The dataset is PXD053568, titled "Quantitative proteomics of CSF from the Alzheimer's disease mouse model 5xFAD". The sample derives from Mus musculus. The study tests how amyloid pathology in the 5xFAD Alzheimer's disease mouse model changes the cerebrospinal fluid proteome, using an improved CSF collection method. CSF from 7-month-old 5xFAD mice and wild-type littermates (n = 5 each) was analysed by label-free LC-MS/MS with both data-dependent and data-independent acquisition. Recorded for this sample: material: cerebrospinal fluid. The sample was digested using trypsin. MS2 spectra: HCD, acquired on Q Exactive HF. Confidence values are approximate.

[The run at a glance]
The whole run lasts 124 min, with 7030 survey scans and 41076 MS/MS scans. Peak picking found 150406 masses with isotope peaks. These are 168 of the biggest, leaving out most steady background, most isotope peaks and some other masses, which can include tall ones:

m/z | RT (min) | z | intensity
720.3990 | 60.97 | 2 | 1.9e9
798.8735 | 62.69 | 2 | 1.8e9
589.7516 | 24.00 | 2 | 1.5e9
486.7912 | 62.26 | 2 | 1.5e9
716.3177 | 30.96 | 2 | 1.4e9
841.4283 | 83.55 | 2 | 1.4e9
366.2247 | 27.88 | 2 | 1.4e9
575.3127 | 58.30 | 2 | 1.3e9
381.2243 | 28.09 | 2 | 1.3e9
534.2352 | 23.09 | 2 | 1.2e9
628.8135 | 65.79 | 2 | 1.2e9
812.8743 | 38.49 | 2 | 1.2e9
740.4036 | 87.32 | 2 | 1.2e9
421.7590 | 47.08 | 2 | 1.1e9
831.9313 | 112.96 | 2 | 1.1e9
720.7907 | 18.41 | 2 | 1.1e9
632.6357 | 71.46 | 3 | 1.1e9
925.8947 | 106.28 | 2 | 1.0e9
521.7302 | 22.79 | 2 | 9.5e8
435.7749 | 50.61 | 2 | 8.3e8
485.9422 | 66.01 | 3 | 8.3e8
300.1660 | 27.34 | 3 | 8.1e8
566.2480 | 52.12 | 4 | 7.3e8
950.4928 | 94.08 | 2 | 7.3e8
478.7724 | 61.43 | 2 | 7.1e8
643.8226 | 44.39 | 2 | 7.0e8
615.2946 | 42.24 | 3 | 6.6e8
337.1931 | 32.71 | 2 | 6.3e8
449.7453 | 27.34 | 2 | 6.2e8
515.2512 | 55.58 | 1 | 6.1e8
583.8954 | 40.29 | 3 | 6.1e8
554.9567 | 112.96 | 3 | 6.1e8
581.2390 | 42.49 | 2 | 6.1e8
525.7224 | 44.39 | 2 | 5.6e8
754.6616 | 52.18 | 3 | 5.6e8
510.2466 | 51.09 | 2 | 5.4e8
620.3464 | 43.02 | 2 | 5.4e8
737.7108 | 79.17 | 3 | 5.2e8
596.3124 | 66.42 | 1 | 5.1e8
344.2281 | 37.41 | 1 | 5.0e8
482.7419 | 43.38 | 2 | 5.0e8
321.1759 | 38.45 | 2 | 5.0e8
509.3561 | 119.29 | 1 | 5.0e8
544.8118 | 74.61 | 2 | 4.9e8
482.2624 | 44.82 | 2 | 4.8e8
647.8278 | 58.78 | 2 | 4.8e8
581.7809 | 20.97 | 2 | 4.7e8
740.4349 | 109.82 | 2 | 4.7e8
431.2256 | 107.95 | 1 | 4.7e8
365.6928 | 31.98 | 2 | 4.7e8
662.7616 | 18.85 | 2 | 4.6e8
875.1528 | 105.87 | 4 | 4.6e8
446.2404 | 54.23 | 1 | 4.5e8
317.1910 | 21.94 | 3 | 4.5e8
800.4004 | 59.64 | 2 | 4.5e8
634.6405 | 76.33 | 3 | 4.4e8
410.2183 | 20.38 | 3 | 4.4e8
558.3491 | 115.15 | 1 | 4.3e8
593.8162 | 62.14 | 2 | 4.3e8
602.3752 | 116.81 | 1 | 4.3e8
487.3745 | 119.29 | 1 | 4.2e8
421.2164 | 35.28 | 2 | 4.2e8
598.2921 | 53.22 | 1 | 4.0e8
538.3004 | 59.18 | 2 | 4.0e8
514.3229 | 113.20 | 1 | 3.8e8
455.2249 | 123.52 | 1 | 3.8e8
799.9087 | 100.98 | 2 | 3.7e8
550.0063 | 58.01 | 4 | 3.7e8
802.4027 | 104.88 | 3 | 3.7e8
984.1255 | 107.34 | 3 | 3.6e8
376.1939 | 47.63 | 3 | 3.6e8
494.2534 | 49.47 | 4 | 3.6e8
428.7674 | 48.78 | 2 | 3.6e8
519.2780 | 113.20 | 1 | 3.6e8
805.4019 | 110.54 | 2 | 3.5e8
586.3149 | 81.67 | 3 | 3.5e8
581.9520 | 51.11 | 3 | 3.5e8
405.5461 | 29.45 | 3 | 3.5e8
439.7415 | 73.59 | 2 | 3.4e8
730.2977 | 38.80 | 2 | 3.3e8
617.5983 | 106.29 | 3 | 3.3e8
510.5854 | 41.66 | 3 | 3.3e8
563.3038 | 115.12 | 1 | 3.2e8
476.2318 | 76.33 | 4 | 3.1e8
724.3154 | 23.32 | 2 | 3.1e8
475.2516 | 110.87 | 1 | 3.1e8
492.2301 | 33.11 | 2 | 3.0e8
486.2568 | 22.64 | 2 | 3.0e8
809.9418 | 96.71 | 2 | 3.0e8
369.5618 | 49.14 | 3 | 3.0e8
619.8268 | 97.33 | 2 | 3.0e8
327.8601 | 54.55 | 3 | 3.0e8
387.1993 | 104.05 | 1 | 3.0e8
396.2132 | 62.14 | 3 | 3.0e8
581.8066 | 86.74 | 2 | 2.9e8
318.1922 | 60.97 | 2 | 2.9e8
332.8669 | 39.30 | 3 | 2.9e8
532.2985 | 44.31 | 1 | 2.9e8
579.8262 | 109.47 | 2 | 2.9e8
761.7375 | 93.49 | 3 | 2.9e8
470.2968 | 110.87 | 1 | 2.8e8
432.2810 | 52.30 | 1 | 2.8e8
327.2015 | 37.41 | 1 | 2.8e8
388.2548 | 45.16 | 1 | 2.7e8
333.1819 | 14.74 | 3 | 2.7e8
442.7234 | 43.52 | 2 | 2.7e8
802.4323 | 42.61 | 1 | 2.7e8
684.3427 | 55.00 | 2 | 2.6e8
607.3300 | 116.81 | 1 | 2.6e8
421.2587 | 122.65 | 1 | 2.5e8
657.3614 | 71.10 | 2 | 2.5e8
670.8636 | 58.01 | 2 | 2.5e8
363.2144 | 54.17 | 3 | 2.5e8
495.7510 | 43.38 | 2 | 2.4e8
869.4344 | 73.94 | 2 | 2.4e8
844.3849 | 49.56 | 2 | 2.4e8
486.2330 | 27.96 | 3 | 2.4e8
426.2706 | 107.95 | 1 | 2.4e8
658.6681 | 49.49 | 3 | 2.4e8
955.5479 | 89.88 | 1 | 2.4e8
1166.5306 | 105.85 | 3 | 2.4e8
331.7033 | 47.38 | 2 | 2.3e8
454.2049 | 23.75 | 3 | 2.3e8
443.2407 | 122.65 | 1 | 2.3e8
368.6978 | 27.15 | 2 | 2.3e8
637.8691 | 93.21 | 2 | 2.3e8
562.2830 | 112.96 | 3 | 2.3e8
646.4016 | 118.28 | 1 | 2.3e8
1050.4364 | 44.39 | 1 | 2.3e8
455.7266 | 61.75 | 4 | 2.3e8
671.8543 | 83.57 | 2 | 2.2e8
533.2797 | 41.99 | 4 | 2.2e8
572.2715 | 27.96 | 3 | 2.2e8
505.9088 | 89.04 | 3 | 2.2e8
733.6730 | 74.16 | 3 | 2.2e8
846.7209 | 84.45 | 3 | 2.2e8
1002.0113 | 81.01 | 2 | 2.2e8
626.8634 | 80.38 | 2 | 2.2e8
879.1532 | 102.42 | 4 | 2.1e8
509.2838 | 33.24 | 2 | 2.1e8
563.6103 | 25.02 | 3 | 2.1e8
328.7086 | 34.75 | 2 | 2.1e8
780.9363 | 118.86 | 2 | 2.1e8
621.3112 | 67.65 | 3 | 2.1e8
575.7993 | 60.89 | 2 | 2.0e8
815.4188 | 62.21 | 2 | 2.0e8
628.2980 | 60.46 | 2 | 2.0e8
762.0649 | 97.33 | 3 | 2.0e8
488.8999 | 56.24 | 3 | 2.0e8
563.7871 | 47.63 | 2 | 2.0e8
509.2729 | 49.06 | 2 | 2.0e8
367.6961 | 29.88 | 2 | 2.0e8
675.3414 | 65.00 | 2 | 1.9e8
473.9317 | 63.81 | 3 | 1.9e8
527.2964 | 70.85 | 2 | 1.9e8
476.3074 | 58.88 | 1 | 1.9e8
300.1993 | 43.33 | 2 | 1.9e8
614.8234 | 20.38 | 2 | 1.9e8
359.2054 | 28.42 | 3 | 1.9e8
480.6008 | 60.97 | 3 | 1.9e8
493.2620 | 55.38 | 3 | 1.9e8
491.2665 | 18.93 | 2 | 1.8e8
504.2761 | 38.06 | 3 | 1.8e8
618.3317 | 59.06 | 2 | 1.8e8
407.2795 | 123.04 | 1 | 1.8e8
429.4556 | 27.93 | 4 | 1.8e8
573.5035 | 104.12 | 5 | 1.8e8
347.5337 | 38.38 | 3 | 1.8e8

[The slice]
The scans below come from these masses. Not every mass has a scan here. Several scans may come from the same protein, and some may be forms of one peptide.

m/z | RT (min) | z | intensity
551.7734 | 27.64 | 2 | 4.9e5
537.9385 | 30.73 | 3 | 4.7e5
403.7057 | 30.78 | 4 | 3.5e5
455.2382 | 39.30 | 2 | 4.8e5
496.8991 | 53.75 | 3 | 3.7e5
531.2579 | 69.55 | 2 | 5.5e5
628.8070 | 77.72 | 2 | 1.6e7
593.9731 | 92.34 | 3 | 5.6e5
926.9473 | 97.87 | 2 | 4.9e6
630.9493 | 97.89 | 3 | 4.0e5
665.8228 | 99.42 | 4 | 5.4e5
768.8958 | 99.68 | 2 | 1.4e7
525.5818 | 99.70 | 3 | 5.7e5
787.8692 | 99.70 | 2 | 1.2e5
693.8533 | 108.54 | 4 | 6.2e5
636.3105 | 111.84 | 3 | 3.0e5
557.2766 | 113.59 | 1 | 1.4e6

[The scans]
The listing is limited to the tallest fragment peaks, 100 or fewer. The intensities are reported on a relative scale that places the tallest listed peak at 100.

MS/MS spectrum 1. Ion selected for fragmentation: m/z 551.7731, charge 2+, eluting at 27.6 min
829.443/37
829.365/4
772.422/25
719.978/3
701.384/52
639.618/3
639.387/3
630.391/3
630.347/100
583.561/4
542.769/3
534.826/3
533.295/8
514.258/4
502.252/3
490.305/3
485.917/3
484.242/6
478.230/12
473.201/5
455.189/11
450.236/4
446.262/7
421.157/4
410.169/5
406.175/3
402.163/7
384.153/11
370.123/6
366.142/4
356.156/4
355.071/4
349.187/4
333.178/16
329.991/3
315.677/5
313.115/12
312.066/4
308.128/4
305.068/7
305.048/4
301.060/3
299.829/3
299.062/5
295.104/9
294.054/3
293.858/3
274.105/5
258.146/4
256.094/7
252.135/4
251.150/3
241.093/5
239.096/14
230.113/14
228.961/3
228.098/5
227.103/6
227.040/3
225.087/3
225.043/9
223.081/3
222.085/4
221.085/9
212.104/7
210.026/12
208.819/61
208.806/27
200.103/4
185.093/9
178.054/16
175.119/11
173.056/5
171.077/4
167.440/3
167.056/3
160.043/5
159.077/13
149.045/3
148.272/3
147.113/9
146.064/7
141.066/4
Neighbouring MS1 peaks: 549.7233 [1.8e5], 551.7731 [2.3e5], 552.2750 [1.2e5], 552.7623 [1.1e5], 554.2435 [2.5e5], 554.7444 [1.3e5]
Sequence: GDTGAAPSLGEK (0.99)
Matched peaks:
internal-TG-H2O	141.07
y1	147.11
internal-TG	159.08
b2	173.06
internal-PS	185.09
internal-GAA	200.10
internal-TGA-H2O	212.10
internal-TGA	230.11
b3-H2O	256.09
y2-H2O	258.15
b3	274.11
b4-H2O	313.12
y6²⁺	315.68
y3	333.18
b5-H2O	384.15
b5	402.16
y4	446.26
b6-H2O	455.19
b6	473.20
internal-PSLGE	484.24
y11-H2O²⁺	514.26
y5	533.30
precursor-H2O²⁺	542.77
y6	630.35
y7	701.38
y8	772.42
y9	829.44

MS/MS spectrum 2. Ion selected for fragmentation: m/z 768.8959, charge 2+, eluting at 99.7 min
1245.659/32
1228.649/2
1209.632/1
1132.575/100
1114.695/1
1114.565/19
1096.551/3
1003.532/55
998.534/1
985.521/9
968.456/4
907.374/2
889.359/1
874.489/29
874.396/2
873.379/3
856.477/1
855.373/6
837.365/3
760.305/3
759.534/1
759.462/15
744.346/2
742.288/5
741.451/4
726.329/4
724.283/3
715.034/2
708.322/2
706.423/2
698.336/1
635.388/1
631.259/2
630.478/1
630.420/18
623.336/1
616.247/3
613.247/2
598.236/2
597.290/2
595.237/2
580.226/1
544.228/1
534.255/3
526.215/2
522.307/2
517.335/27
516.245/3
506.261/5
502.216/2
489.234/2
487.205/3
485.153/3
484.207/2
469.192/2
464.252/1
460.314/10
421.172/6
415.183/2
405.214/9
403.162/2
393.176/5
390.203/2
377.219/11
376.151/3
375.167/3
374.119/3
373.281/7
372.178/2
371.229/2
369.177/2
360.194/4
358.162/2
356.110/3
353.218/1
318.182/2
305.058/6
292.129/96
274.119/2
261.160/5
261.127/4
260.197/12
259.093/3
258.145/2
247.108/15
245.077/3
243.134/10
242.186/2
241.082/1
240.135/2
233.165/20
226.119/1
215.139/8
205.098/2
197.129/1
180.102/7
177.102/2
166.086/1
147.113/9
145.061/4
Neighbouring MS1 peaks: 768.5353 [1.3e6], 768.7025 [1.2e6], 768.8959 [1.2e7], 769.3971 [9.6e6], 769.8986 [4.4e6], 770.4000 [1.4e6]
Sequence: SGFIEEDELGSILK (0.99)
Matched peaks:
b2	145.06
y1	147.11
internal-GF-CO	177.10
internal-GF	205.10
internal-IE-CO	215.14
internal-FI-CO	233.17
internal-LGS-H2O	240.14
internal-EE-H2O	241.08
y2-H2O	242.19
internal-IE	243.13
internal-ED	245.08
internal-LGS	258.15
internal-EE	259.09
y2	260.20
internal-FI	261.16
b3-H2O	274.12
b3	292.13
internal-GFI	318.18
internal-EED-H2O	356.11
internal-DEL	358.16
y7-H2O²⁺	371.23
internal-IEE	372.18
y3	373.28
internal-EED	374.12
a4	377.22
internal-FIE	390.20
b4	405.21
internal-DELG	415.18
y4	460.31
internal-IEED	487.21
a5	506.26
b5-H2O	516.25
y5	517.34
b5	534.26
y11²⁺	623.34
y6	630.42
y7-H2O	741.45
y7	759.46
y8-H2O	856.48
y8	874.49
b8-H2O	889.36
b8	907.37
y9-H2O	985.52
y9	1003.53
y10-H2O	1114.57
y10	1132.58
y11	1245.66

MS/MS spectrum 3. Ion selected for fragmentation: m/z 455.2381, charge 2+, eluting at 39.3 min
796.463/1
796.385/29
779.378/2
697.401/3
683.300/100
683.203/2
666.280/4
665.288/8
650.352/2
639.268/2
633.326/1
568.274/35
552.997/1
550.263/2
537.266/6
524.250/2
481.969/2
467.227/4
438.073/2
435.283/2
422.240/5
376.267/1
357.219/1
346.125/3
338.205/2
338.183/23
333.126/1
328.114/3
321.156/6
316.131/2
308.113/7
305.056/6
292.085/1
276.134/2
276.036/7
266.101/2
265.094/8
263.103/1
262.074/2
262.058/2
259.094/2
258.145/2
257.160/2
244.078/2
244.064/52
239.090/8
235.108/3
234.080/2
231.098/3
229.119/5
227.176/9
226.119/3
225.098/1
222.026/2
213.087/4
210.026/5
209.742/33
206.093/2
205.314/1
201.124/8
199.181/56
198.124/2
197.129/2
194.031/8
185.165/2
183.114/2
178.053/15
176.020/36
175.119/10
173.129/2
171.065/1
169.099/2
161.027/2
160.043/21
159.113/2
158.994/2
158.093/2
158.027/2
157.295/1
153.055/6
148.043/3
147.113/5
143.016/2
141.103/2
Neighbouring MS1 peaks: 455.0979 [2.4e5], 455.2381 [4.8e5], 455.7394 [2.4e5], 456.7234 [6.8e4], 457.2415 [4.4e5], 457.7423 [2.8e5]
Sequence: LLDTEYR (0.99)
Matched peaks:
y1-NH3	158.09
y1	175.12
a2	199.18
internal-LD-CO	201.12
internal-TE-H2O	213.09
b2	227.18
internal-LD	229.12
internal-TE	231.10
y2-NH3	321.16
internal-DTE-H2O	328.11
y2	338.18
internal-DTE	346.13
y3	467.23
y4-H2O	550.26
y4	568.27
y5-H2O	665.29
y5-NH3	666.28
y5	683.30
y6	796.39

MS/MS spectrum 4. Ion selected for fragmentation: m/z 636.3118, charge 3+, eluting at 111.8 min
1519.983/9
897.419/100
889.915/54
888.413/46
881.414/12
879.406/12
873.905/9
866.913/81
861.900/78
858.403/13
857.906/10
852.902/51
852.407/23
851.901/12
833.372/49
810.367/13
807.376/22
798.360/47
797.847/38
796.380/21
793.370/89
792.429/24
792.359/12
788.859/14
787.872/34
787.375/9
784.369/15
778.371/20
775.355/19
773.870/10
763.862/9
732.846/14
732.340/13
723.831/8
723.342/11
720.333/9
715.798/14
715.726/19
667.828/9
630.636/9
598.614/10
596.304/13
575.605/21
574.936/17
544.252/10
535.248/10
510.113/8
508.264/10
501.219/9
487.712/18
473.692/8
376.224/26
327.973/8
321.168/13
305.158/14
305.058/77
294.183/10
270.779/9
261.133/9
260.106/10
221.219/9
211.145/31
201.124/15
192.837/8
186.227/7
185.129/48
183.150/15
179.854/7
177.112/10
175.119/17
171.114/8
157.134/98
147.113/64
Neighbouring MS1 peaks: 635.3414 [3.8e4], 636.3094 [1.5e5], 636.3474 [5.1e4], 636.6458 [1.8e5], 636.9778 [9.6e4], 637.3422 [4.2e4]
Sequence: none found

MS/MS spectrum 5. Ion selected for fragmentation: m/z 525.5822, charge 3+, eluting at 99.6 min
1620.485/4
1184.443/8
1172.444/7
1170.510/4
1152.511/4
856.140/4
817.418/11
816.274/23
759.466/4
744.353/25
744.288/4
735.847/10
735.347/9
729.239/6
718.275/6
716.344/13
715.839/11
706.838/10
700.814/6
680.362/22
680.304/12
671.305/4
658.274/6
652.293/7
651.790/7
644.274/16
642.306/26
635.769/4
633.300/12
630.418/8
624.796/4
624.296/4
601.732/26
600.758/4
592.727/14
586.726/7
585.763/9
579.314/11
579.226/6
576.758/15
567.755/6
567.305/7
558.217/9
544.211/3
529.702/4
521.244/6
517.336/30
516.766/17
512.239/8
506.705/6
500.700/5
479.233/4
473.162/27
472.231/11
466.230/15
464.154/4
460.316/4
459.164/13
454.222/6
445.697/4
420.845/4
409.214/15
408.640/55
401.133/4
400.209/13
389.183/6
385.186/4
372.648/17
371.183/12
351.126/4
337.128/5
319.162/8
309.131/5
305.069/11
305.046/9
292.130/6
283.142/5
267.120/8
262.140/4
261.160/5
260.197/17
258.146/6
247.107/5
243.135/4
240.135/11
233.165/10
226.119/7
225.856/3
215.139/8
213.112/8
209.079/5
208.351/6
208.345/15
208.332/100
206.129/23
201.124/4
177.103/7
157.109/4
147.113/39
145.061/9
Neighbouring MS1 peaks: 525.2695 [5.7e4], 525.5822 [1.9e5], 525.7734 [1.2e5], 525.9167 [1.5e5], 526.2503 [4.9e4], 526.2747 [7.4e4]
Relative to scan 2, the neutral mass is about 37.95 Da heavier. Shared peaks include that scan's b2, b3, y1, y2, y4, y5, y6 and y7. Shifted by that mass, divided by the ion's charge: scan 2's y11²⁺ to 642.31.
Sequence: SGFIEEDELGSILK with a calcium ion in place of two protons (+37.947 Da) (unlocalised) (0.90)
Matched peaks:
b2	145.06
y1	147.11
internal-LGS-H2O	240.14
internal-LGS	258.15
y2	260.20
b3	292.13
y4	460.32
y9-H2O²⁺	512.24
y5	517.34
y9²⁺	521.24
y10-H2O²⁺	576.76
y10²⁺	585.76
y6	630.42
y11-H2O²⁺	633.30
y11²⁺	642.31
y12-H2O²⁺	706.84
y12²⁺	715.84
y12²⁺ 13C	716.34
y13-H2O²⁺	735.35
y13-H2O²⁺ 13C	735.85
y13²⁺	744.35
y7	759.47
b7	816.27
y10-H2O	1152.51
b11-H2O	1184.44

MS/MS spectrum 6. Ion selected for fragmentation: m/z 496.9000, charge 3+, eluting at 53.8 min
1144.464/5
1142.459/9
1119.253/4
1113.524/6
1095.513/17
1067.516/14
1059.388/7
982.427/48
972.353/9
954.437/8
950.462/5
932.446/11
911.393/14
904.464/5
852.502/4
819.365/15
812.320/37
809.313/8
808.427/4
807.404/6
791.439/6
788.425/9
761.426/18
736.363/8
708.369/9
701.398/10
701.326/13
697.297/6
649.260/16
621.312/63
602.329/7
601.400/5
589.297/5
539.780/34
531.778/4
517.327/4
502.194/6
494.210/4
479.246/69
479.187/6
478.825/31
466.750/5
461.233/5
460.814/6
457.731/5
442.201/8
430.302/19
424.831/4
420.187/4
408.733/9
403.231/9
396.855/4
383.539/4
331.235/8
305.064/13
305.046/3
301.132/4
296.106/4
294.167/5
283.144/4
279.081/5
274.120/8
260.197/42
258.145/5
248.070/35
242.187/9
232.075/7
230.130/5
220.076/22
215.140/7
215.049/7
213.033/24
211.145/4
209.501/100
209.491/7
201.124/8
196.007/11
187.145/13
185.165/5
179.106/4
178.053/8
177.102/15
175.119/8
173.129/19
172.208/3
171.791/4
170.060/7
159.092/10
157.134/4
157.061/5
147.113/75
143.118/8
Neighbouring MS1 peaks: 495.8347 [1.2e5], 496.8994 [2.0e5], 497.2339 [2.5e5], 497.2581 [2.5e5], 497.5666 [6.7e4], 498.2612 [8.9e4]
Sequence: SC[+57.0215]YFDRDDVALK (0.99)
Matched peaks:
y1	147.11
a2	220.08
y2-H2O	242.19
b2	248.07
y2	260.20
y3	331.24
y7²⁺	408.73
y4	430.30
y8-NH3²⁺	457.73
internal-DRDD	502.19
y9²⁺	539.78
y10²⁺	621.31
y11²⁺	701.33
b8	1059.39

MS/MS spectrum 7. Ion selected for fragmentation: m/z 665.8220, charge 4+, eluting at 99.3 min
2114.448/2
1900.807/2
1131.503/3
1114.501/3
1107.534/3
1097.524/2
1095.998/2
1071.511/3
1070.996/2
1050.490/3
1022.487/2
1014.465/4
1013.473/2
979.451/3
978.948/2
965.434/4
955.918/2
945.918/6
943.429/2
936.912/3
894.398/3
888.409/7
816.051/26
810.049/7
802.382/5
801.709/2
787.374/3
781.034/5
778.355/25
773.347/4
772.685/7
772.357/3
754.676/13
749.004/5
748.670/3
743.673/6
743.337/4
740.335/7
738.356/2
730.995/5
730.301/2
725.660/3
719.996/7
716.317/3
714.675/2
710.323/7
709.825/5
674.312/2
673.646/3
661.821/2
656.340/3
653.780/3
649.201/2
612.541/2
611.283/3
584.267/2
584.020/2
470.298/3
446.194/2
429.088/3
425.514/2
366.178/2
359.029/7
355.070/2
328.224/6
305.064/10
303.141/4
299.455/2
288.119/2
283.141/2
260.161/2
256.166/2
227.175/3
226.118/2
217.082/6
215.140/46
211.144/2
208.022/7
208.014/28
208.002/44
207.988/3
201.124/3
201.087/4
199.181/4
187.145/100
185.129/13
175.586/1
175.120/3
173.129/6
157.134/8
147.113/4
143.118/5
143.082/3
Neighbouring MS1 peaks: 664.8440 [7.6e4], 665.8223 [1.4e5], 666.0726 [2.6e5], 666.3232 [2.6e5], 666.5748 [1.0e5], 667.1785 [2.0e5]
Sequence: TLLAAGDKDGDGKIGVEEFSTLVAES + a calcium ion in place of two protons (+37.947 Da) (site open) (0.40)
Matched peaks:
internal-AA	143.08
internal-LA-CO	157.13
internal-LA	185.13
a2	187.15
internal-LL-CO	199.18
b2	215.14
internal-LL	227.18
internal-LAA	256.17
b3	328.22
b5	470.30
y23⁴⁺	584.02
y23⁴⁺ 13C	584.27
y19³⁺	673.65
y21³⁺	731.00
y22³⁺	754.68
y23³⁺	778.36
y15²⁺	802.38
y24³⁺	816.05
y17²⁺	888.41
y18-H2O²⁺	936.91
y18²⁺	945.92
y21²⁺	1096.00
b12-NH3	1097.52
y22²⁺	1131.50

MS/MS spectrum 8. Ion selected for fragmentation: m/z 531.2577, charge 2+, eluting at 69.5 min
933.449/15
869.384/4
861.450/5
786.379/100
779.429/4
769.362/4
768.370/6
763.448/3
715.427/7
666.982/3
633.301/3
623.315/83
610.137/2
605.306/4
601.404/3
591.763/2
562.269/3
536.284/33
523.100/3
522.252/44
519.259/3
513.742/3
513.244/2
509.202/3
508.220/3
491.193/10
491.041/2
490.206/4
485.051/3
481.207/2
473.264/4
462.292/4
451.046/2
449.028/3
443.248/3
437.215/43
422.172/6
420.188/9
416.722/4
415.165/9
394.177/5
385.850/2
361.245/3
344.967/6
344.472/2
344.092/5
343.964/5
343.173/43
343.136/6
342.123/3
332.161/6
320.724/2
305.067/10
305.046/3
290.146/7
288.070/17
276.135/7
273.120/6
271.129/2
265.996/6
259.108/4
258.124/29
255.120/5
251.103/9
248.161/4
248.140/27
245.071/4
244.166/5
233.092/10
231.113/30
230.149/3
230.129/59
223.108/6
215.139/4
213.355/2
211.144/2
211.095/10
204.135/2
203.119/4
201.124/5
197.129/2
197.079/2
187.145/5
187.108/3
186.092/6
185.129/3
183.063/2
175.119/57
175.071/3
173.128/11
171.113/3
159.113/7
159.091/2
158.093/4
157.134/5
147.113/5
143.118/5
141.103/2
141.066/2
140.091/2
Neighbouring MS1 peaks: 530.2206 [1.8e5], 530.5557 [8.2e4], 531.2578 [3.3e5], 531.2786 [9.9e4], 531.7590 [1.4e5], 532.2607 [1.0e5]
Sequence: QFYSVFDR (0.99)
Matched peaks:
y1-NH3	158.09
internal-SV-CO	159.11
y1	175.12
internal-SV	187.11
internal-YS-CO	223.11
internal-YS-H2O	233.09
a2	248.14
internal-YS	251.10
b2-H2O	258.12
b2-NH3	259.11
y2-NH3	273.12
b2	276.14
y2	290.15
y3-NH3	420.19
b3-NH3	422.17
y3	437.22
b4-H2O	508.22
b4-NH3	509.20
y4-NH3	519.26
precursor-H2O²⁺	522.25
y4	536.28
y5-H2O	605.31
y5	623.32
y6-H2O	768.37
y6	786.38
b7-H2O	869.38
y7	933.45

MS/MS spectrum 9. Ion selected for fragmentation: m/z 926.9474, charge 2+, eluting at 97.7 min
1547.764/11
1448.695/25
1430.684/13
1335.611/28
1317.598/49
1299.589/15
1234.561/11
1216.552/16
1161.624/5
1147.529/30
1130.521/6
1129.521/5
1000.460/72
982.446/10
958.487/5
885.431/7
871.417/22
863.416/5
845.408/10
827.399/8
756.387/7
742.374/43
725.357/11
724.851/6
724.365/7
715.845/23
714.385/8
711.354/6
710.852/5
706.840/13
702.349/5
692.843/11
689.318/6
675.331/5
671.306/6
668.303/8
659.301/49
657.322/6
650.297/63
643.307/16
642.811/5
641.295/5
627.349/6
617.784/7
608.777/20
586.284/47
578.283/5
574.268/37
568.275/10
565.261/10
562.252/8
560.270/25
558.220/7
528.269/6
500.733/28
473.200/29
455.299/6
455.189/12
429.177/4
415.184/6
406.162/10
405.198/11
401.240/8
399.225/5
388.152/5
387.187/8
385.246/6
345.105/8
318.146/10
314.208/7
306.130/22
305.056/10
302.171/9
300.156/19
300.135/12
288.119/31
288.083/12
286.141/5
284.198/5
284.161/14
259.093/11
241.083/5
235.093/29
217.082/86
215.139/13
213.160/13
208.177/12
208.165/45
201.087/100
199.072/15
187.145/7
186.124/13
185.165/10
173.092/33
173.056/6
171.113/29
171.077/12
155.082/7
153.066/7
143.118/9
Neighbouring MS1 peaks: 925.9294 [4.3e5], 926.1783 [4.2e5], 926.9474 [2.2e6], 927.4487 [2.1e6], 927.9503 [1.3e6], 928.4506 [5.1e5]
Sequence: DGDGKIGVEEFSTLVAES (0.99)
Matched peaks:
internal-IG-CO	143.12
internal-IG	171.11
b2	173.06
internal-AE-CO	173.09
internal-LV-CO	185.17
internal-GK	186.12
internal-TL-CO	187.15
internal-AE	201.09
internal-LV	213.16
internal-TL	215.14
y2-H2O	217.08
y2	235.09
internal-EE-H2O	241.08
internal-EE	259.09
internal-STL-H2O	284.16
internal-LVA	284.20
internal-GVE	286.14
b3	288.08
y3-H2O	288.12
internal-VAE	300.16
internal-STL	302.17
y3	306.13
internal-TLV	314.21
b4	345.11
internal-TLVA	385.25
y4-H2O	387.19
internal-EEF-H2O	388.15
internal-IGVE	399.23
internal-STLV	401.24
y4	405.20
internal-EEF	406.16
internal-GVEE	415.18
b5-H2O	455.19
b5	473.20
b10²⁺	500.73
b11-H2O²⁺	565.26
b6-H2O	568.28
b11²⁺	574.27
b6	586.28
b12-H2O²⁺	608.78
b12²⁺	617.78
b7	643.31
b13-H2O²⁺	659.30
b13²⁺	668.30
b14-H2O²⁺	715.85
b8-H2O	724.37
b14²⁺	724.85
b8	742.37
b9	871.42
b10-H2O	982.45
b10	1000.46
b11-H2O	1129.52
b11-H2O 13C	1130.52
b11	1147.53
b12-H2O	1216.55
b12	1234.56
b13-H2O	1317.60
b13	1335.61
b14-H2O	1430.68
b14	1448.70
b15	1547.76

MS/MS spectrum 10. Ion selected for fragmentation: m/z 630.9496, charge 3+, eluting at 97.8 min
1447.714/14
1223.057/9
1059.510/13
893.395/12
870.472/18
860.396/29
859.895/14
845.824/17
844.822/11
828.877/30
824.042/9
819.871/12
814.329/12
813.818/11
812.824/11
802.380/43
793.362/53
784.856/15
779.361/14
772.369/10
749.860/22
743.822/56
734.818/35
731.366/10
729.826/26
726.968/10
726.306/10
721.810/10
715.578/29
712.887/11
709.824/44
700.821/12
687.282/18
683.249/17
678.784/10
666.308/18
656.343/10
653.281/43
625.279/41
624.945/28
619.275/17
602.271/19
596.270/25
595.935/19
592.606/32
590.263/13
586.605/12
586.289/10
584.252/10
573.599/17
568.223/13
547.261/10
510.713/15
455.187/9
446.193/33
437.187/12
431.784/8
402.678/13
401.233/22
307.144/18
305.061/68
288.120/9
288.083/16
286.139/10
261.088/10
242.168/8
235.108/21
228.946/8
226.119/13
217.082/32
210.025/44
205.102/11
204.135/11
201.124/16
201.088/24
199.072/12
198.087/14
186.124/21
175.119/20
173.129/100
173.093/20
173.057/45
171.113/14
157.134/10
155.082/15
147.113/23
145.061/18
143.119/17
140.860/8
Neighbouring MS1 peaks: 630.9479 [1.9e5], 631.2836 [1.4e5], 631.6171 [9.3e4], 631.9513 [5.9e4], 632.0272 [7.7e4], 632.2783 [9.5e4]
Against scan 9, the neutral mass is about 37.95 Da heavier. Recurring here: scan 9's b2, b3 and b6. Shifted by that mass, divided by the ion's charge: scan 9's b13²⁺ to 687.28, b14²⁺ to 743.82.
Sequence: DGDGKIGVEEFSTLVAES with a calcium ion in place of two protons (+37.947 Da); the site is not settled (0.90)
Matched peaks:
a2	145.06
b2	173.06
y2-H2O	217.08
b3	288.08
y3-H2O	288.12
b9²⁺	455.19
y16³⁺	573.60
b6	586.29
y17³⁺	592.61
precursor-H2O³⁺	624.95
precursor-NH3³⁺	625.28
b13²⁺	687.28
b14-H2O²⁺	734.82
b14²⁺	743.82
b15-NH3²⁺	784.86
b15²⁺	793.36
y15²⁺	802.38
b16-H2O²⁺	819.87
b16²⁺	828.88
y16²⁺	859.90
b17²⁺	893.40

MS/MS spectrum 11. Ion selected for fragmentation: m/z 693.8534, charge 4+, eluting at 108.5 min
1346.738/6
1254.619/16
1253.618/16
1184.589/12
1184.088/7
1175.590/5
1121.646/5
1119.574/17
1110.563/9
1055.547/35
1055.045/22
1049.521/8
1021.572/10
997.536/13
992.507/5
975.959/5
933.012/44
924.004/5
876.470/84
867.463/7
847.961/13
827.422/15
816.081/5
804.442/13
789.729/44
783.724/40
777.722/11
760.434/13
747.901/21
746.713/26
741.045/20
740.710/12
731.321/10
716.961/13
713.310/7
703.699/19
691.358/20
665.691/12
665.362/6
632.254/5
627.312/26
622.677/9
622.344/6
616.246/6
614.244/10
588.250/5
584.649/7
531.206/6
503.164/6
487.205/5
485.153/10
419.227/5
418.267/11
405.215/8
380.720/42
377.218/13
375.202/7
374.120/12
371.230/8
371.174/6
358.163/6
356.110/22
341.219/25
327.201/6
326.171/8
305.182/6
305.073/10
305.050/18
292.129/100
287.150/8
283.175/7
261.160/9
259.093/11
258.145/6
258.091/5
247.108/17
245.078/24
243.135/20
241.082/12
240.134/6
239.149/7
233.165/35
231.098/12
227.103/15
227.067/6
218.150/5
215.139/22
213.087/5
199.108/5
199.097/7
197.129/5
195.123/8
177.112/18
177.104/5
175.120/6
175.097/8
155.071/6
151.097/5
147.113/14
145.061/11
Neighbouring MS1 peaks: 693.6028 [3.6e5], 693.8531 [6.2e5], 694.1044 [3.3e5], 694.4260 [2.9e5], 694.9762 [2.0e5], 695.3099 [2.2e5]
Sequence: SGFIEEDELGSILKGFSSDARDLSAK selected as M+1 (0.99)
Matched peaks:
b2	145.06
y1	147.11
internal-IE-CO	215.14
y2	218.15
internal-ED-H2O	227.07
internal-EE-CO	231.10
internal-FI-CO	233.17
internal-EE-H2O	241.08
internal-IE	243.14
internal-ED	245.08
y5-H2O²⁺	258.15
internal-EE	259.09
internal-FI	261.16
b3	292.13
y3	305.18
internal-EED-H2O	356.11
internal-DEL	358.16
internal-LGSI	371.23
internal-EED	374.12
a4	377.22
y7²⁺	380.72
b4	405.22
y4	418.27
internal-IEED	487.21
internal-EEDE	503.16
y17³⁺	584.65
y18³⁺	622.34
y18³⁺ 13C	622.68
y12²⁺	627.31
y19³⁺	665.36
y19³⁺ 13C	665.69
y13²⁺	691.36
y20³⁺	703.70
y21³⁺	746.71
y14²⁺	747.90
y7	760.43
y22³⁺	789.73
y15²⁺	804.44
y23³⁺	827.42
y16²⁺	847.96
y17-H2O²⁺	867.46
y17²⁺	876.47
y18-H2O²⁺	924.00
y18²⁺	933.01
y19²⁺	997.54
y10	1049.52
y20²⁺	1055.05
y20²⁺ 13C	1055.55
y21-H2O²⁺	1110.56
y21²⁺	1119.57
y22²⁺	1184.09
y22²⁺ 13C	1184.59
y12	1253.62
y12 13C	1254.62

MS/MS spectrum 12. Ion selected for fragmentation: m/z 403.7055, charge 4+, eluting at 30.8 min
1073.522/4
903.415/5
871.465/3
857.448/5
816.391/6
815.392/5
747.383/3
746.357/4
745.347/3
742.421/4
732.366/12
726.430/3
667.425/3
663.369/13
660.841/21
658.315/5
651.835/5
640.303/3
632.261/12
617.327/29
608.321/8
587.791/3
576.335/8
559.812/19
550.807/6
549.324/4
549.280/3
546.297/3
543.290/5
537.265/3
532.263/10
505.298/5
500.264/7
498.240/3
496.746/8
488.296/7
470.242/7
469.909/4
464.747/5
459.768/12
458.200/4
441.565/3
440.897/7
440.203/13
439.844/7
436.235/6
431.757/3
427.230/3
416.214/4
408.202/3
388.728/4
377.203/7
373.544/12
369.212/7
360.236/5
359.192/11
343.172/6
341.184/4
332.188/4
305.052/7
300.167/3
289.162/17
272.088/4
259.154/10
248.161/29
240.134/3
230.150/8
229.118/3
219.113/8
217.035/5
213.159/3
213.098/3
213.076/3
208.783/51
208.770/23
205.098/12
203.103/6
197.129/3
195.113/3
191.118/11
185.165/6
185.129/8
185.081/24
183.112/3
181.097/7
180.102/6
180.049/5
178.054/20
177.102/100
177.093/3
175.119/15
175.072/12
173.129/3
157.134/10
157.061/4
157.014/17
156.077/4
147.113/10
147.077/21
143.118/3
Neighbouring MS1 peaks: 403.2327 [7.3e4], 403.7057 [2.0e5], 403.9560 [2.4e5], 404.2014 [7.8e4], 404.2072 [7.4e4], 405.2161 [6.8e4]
Sequence: GFSSDARDLSAKETK (0.99)
Matched peaks:
y1	147.11
a2	177.10
y3-H2O²⁺	180.10
b2	205.10
y2-H2O	230.15
y2	248.16
y6²⁺	332.19
internal-DAR	343.17
y3-H2O	359.19
y10³⁺	373.54
y3	377.20
y7²⁺	388.73
internal-SAKE	416.21
y12³⁺	440.90
internal-DARD	458.20
y13³⁺	469.91
y13³⁺ 13C	470.24
y4	505.30
y10-H2O²⁺	550.81
y10²⁺	559.81
y5	576.34
y11-H2O²⁺	608.32
y11²⁺	617.33
y12-H2O²⁺	651.84
y12²⁺	660.84
y6	663.37

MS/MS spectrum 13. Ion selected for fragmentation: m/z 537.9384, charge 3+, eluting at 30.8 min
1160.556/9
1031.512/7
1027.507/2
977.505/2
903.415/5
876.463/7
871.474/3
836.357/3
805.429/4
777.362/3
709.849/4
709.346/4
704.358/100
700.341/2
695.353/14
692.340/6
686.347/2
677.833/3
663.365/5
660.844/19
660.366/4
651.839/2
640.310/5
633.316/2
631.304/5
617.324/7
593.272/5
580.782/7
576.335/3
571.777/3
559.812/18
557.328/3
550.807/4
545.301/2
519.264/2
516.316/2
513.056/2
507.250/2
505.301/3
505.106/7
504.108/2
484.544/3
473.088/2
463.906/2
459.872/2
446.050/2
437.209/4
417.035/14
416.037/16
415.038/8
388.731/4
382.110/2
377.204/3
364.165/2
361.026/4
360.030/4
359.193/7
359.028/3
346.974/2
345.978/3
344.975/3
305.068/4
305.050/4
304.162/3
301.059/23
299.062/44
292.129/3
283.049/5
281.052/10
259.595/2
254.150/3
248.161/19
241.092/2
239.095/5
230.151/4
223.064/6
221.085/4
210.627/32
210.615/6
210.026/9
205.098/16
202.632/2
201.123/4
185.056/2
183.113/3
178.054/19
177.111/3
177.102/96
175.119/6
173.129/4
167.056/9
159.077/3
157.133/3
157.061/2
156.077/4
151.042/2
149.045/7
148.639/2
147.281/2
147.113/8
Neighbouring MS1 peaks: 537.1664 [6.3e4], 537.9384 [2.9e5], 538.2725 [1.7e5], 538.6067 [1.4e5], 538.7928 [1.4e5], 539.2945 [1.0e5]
Same neutral mass as scan 12, in a different charge state and at about the same time. Shared peaks include that scan's y3, y4, y5, y6, y7²⁺, y10²⁺, y11²⁺ and y12²⁺.
Sequence: GFSSDARDLSAKETK (0.99)
Matched peaks:
y1	147.11
internal-SA	159.08
internal-LS-CO	173.13
a2	177.10
internal-LS-H2O	183.11
internal-LS	201.12
b2	205.10
y2-H2O	230.15
y2	248.16
b3	292.13
y3-H2O	359.19
y3	377.20
y7²⁺	388.73
y4	505.30
y10-H2O²⁺	550.81
y10²⁺	559.81
y5	576.34
y11²⁺	617.32
y12-H2O²⁺	651.84
y12²⁺	660.84
y6	663.37
y13-H2O²⁺	695.35
y13²⁺	704.36
b8	836.36

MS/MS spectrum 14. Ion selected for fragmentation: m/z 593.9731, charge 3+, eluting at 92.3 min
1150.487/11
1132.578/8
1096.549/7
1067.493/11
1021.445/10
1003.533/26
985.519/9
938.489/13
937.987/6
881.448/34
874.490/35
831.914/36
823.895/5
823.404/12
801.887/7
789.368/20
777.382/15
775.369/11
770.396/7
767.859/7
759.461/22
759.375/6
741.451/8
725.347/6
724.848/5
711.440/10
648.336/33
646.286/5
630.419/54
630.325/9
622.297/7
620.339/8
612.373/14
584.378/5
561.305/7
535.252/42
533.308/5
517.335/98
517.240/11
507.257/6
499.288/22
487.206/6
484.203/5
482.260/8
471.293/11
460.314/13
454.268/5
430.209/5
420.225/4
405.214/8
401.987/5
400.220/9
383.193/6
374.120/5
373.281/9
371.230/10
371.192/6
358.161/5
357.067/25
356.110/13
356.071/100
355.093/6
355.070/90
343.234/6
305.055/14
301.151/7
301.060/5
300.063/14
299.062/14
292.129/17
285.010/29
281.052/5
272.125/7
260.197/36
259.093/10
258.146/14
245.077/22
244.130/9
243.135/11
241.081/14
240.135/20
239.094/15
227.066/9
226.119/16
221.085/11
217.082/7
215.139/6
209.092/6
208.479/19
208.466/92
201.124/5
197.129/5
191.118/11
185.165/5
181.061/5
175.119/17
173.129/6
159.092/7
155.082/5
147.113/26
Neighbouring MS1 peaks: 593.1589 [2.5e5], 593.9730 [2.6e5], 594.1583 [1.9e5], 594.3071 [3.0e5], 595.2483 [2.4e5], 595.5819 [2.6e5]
Against scan 2, this peptide measures about 243.12 Da heavier. Shared peaks include scan 2's y3, y4, y5, y6, y7, y8, y9 and y10. Moved by the same mass: scan 2's b3 to 535.25 (b5 here), b4 to 648.34 (b6 here), b5 to 777.38 (b7 here), b8 to 1150.49 (b10 here).
Sequence: DKSGFIEEDELGSILK (0.99)
Matched peaks:
y1	147.11
b2-H2O	226.12
internal-LGS-H2O	240.14
b2	244.13
internal-LGS	258.15
y2	260.20
internal-SGF	292.13
internal-EED-H2O	356.11
internal-DEL	358.16
y7-H2O²⁺	371.23
y3	373.28
internal-EED	374.12
internal-SGFI	405.21
internal-KSGF	420.23
y4	460.31
internal-IEED	487.21
a5	507.26
b5-H2O	517.24
y5	517.34
b5	535.25
a6	620.34
b6-H2O	630.33
y6	630.42
b6	648.34
y7-H2O	741.45
b7-H2O	759.38
y7	759.46
b7	777.38
y8	874.49
y9-H2O	985.52
y9	1003.53
b9	1021.45
y10	1132.58
b10	1150.49

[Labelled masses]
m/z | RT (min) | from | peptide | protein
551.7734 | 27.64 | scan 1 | GDTGAAPSLGEK | Fcn1
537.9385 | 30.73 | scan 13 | GFSSDARDLSAKETK | Pvalb
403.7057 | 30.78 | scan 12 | GFSSDARDLSAKETK | Pvalb
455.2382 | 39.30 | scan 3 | LLDTEYR | Igsf21
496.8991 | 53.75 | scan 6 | SC[+57.0215]YFDRDDVALK | Fth1
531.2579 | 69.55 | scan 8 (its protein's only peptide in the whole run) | QFYSVFDR | Ctse (rests on one peptide)
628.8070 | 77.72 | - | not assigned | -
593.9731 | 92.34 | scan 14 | DKSGFIEEDELGSILK | Pvalb
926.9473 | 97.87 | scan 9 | DGDGKIGVEEFSTLVAES | Pvalb
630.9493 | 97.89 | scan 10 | DGDGKIGVEEFSTLVAES, carrying a calcium ion in place of two protons (+37.947 Da) at an undetermined site | Pvalb
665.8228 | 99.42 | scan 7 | TLLAAGDKDGDGKIGVEEFSTLVAES with a calcium ion in place of two protons (+37.947 Da); the site is not settled (only a guess) | Pvalb, if the peptide is right
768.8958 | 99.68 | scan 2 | SGFIEEDELGSILK | Pvalb
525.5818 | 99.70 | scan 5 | SGFIEEDELGSILK, carrying a calcium ion in place of two protons (+37.947 Da) at an undetermined site | Pvalb
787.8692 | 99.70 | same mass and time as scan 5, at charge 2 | SGFIEEDELGSILK with a calcium ion in place of two protons (+37.947 Da); the site is not settled | Pvalb
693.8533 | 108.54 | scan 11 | SGFIEEDELGSILKGFSSDARDLSAK selected as M+1 | Pvalb
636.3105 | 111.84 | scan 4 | not assigned | -
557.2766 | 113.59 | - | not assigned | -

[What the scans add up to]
- Scans 2, 5, 9, 10, 11, 12, 13 and 14: 5 peptides of Parvalbumin alpha (Pvalb, P32848). These scans cover residues 54-84 and 93-110 of its 110 residues. Scan 7 may belong here too.